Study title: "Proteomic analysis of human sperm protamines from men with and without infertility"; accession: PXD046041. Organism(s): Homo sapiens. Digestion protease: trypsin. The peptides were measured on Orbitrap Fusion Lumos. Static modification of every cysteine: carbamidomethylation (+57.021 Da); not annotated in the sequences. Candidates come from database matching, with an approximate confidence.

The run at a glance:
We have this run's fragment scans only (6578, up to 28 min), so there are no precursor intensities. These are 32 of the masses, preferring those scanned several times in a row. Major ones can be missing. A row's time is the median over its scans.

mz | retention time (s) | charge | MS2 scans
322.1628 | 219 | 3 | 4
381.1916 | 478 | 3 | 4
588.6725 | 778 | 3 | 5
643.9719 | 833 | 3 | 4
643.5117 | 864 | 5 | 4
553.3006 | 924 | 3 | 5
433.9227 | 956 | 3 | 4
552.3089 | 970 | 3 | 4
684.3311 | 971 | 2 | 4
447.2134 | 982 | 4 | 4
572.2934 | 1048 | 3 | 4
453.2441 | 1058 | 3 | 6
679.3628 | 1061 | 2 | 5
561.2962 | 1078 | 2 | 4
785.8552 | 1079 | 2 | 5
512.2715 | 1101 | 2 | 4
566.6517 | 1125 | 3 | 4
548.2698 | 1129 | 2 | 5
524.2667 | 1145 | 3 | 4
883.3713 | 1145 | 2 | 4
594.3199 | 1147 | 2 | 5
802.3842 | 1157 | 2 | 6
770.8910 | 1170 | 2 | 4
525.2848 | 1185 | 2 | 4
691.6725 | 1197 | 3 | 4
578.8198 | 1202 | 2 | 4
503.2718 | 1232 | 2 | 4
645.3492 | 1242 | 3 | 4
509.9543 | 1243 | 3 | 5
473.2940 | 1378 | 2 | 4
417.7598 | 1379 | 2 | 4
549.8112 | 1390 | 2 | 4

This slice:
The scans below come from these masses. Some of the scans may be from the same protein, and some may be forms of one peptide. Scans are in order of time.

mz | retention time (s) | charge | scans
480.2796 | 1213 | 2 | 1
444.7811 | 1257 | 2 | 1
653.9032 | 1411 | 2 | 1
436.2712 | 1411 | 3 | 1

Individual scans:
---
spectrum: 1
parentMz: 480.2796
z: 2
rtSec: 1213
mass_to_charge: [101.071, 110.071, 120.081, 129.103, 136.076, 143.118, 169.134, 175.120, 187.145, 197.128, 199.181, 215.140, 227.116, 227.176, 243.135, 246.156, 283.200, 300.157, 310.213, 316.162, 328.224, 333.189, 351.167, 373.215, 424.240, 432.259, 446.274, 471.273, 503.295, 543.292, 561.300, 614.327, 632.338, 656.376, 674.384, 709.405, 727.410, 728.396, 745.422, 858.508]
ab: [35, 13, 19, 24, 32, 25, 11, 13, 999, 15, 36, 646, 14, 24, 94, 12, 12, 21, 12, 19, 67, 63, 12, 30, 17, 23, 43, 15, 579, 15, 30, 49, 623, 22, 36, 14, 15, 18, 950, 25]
Call: TLLEGISRA (firm, 99%)
Source protein: Calcium-binding tyrosine phosphorylation-regulated protein (CABYR, O75952)
Peak assignments: [(246.156, "y2+"), (333.189, "y3+"), (446.274, "y4+"), (503.295, "y5+"), (632.338, "y6+"), (745.422, "y7+"), (373.215, "y7++"), (858.508, "y8+"), (215.140, "b2+"), (328.224, "b3+"), (316.162, "y3-NH3+"), (614.327, "y6-H2O+"), (727.410, "y7-H2O+"), (728.396, "y7-NH3+"), (197.128, "b2-H2O+"), (310.213, "b3-H2O+"), (187.145, "a2+"), (471.273, "precursor-H2O++"), (199.181, "internal-LL-CO"), (227.176, "internal-LL"), (243.135, "internal-LE"), (300.157, "internal-LEG")]

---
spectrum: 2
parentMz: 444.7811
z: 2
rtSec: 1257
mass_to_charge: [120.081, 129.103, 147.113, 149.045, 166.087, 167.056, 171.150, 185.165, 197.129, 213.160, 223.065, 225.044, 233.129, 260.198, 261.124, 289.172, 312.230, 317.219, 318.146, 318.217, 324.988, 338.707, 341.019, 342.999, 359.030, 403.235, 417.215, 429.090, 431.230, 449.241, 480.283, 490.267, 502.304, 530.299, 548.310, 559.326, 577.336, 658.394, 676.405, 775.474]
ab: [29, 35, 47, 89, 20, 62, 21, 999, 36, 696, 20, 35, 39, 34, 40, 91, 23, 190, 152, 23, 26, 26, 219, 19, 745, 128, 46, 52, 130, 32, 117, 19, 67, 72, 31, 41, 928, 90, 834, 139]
Call: LVVPYGLK (firm, 99%)
Source protein: Calcium-binding tyrosine phosphorylation-regulated protein (CABYR, O75952)
Peak assignments: [(147.113, "y1+"), (260.198, "y2+"), (317.219, "y3+"), (480.283, "y4+"), (577.336, "y5+"), (289.172, "y5++"), (676.405, "y6+"), (338.707, "y6++"), (775.474, "y7+"), (213.160, "b2+"), (312.230, "b3+"), (129.103, "y1-H2O+"), (185.165, "a2+"), (197.129, "internal-VP"), (233.129, "internal-PY-CO"), (261.124, "internal-PY"), (318.146, "internal-PYG"), (417.215, "internal-VPYG"), (431.230, "internal-PYGL")]

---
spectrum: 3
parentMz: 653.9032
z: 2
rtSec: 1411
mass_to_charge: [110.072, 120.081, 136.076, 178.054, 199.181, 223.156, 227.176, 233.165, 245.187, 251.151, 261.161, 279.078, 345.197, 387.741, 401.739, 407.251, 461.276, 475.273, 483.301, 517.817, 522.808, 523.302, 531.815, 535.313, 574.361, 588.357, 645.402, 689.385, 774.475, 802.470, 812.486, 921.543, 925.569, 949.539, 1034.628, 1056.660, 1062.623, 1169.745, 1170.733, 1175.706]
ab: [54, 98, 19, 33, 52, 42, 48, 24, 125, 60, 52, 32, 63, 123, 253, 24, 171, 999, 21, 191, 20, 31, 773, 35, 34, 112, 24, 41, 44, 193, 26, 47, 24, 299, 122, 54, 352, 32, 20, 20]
Call: HLRQPGIFLIL (firm, 99%)
Source protein: PIK3R3 upstream open reading frame protein (P3R3URF, A0A087WWA1)
Peak assignments: [(245.187, "y2+"), (1056.660, "y9+"), (1169.745, "y10+"), (251.151, "b2+"), (407.251, "b3+"), (535.313, "b4+"), (689.385, "b6+"), (345.197, "b6++"), (802.470, "b7+"), (401.739, "b7++"), (949.539, "b8+"), (475.273, "b8++"), (1062.623, "b9+"), (531.815, "b9++"), (1175.706, "b10+"), (588.357, "b10++"), (227.176, "y2-H2O+"), (522.808, "b9-H2O++"), (523.302, "b9-NH3++"), (223.156, "a2+"), (774.475, "a7+"), (921.543, "a8+"), (1034.628, "a9+"), (233.165, "internal-IF-CO"), (261.161, "internal-IF"), (110.072, "imm(H)"), (120.081, "imm(F)")]

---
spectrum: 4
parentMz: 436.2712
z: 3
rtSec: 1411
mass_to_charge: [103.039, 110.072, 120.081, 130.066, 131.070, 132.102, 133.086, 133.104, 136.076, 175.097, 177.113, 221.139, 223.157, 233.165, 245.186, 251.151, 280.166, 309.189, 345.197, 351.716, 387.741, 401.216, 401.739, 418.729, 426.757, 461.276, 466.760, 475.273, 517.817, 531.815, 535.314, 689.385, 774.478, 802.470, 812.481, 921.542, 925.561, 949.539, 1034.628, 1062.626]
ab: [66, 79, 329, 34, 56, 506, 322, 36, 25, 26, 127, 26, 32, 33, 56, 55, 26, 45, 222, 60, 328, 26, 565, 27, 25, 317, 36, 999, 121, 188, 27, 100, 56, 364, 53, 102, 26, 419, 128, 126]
The same neutral mass as scan 3, in a different charge state and at about the same time. The peaks in common include scan 3's b6++, b7+, b7++, b8+, b8++, b9+, b9++ and y2+.
Call: HLRQPGIFLIL (firm, 99%)
Source protein: PIK3R3 upstream open reading frame protein (P3R3URF, A0A087WWA1)
Peak assignments: [(132.102, "y1+"), (245.186, "y2+"), (251.151, "b2+"), (535.314, "b4+"), (689.385, "b6+"), (345.197, "b6++"), (802.470, "b7+"), (401.739, "b7++"), (949.539, "b8+"), (475.273, "b8++"), (1062.626, "b9+"), (531.815, "b9++"), (466.760, "b8-NH3++"), (223.157, "a2+"), (774.478, "a7+"), (921.542, "a8+"), (1034.628, "a9+"), (110.072, "imm(H)"), (120.081, "imm(F)"), (133.104, "y1+ isotope")]

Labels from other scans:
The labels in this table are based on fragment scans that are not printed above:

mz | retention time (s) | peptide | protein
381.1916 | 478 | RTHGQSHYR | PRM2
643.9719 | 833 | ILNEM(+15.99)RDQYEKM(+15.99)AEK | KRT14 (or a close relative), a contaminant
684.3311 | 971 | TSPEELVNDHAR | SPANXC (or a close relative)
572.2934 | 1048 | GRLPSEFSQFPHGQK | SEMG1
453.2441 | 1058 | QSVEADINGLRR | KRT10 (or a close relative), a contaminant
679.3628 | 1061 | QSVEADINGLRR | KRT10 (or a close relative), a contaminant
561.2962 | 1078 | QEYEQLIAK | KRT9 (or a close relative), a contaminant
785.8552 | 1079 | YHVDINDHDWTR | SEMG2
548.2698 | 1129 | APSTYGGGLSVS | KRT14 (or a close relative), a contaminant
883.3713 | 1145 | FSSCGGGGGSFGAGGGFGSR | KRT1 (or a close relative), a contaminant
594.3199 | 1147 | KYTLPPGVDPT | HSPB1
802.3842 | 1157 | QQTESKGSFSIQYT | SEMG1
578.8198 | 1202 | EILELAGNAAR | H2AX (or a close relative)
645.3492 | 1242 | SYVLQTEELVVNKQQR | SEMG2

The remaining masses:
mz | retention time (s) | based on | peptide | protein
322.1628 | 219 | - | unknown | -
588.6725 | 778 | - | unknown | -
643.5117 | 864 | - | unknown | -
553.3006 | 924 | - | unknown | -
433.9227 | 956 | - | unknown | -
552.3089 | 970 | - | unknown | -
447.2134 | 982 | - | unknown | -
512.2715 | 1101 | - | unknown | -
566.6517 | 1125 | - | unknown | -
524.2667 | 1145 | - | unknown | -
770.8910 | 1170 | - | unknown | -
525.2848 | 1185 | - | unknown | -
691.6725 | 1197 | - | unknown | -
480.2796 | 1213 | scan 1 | TLLEGISRA | CABYR
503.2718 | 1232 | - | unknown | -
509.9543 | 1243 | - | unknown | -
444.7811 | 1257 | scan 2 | LVVPYGLK | CABYR
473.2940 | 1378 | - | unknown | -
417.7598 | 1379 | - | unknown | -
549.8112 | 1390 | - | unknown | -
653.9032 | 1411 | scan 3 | HLRQPGIFLIL | P3R3URF
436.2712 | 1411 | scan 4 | HLRQPGIFLIL | P3R3URF

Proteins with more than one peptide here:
- Scans 1 and 2: 2 peptides of Calcium-binding tyrosine phosphorylation-regulated protein (CABYR, O75952). These scans cover residues 8-24 of its 493 residues.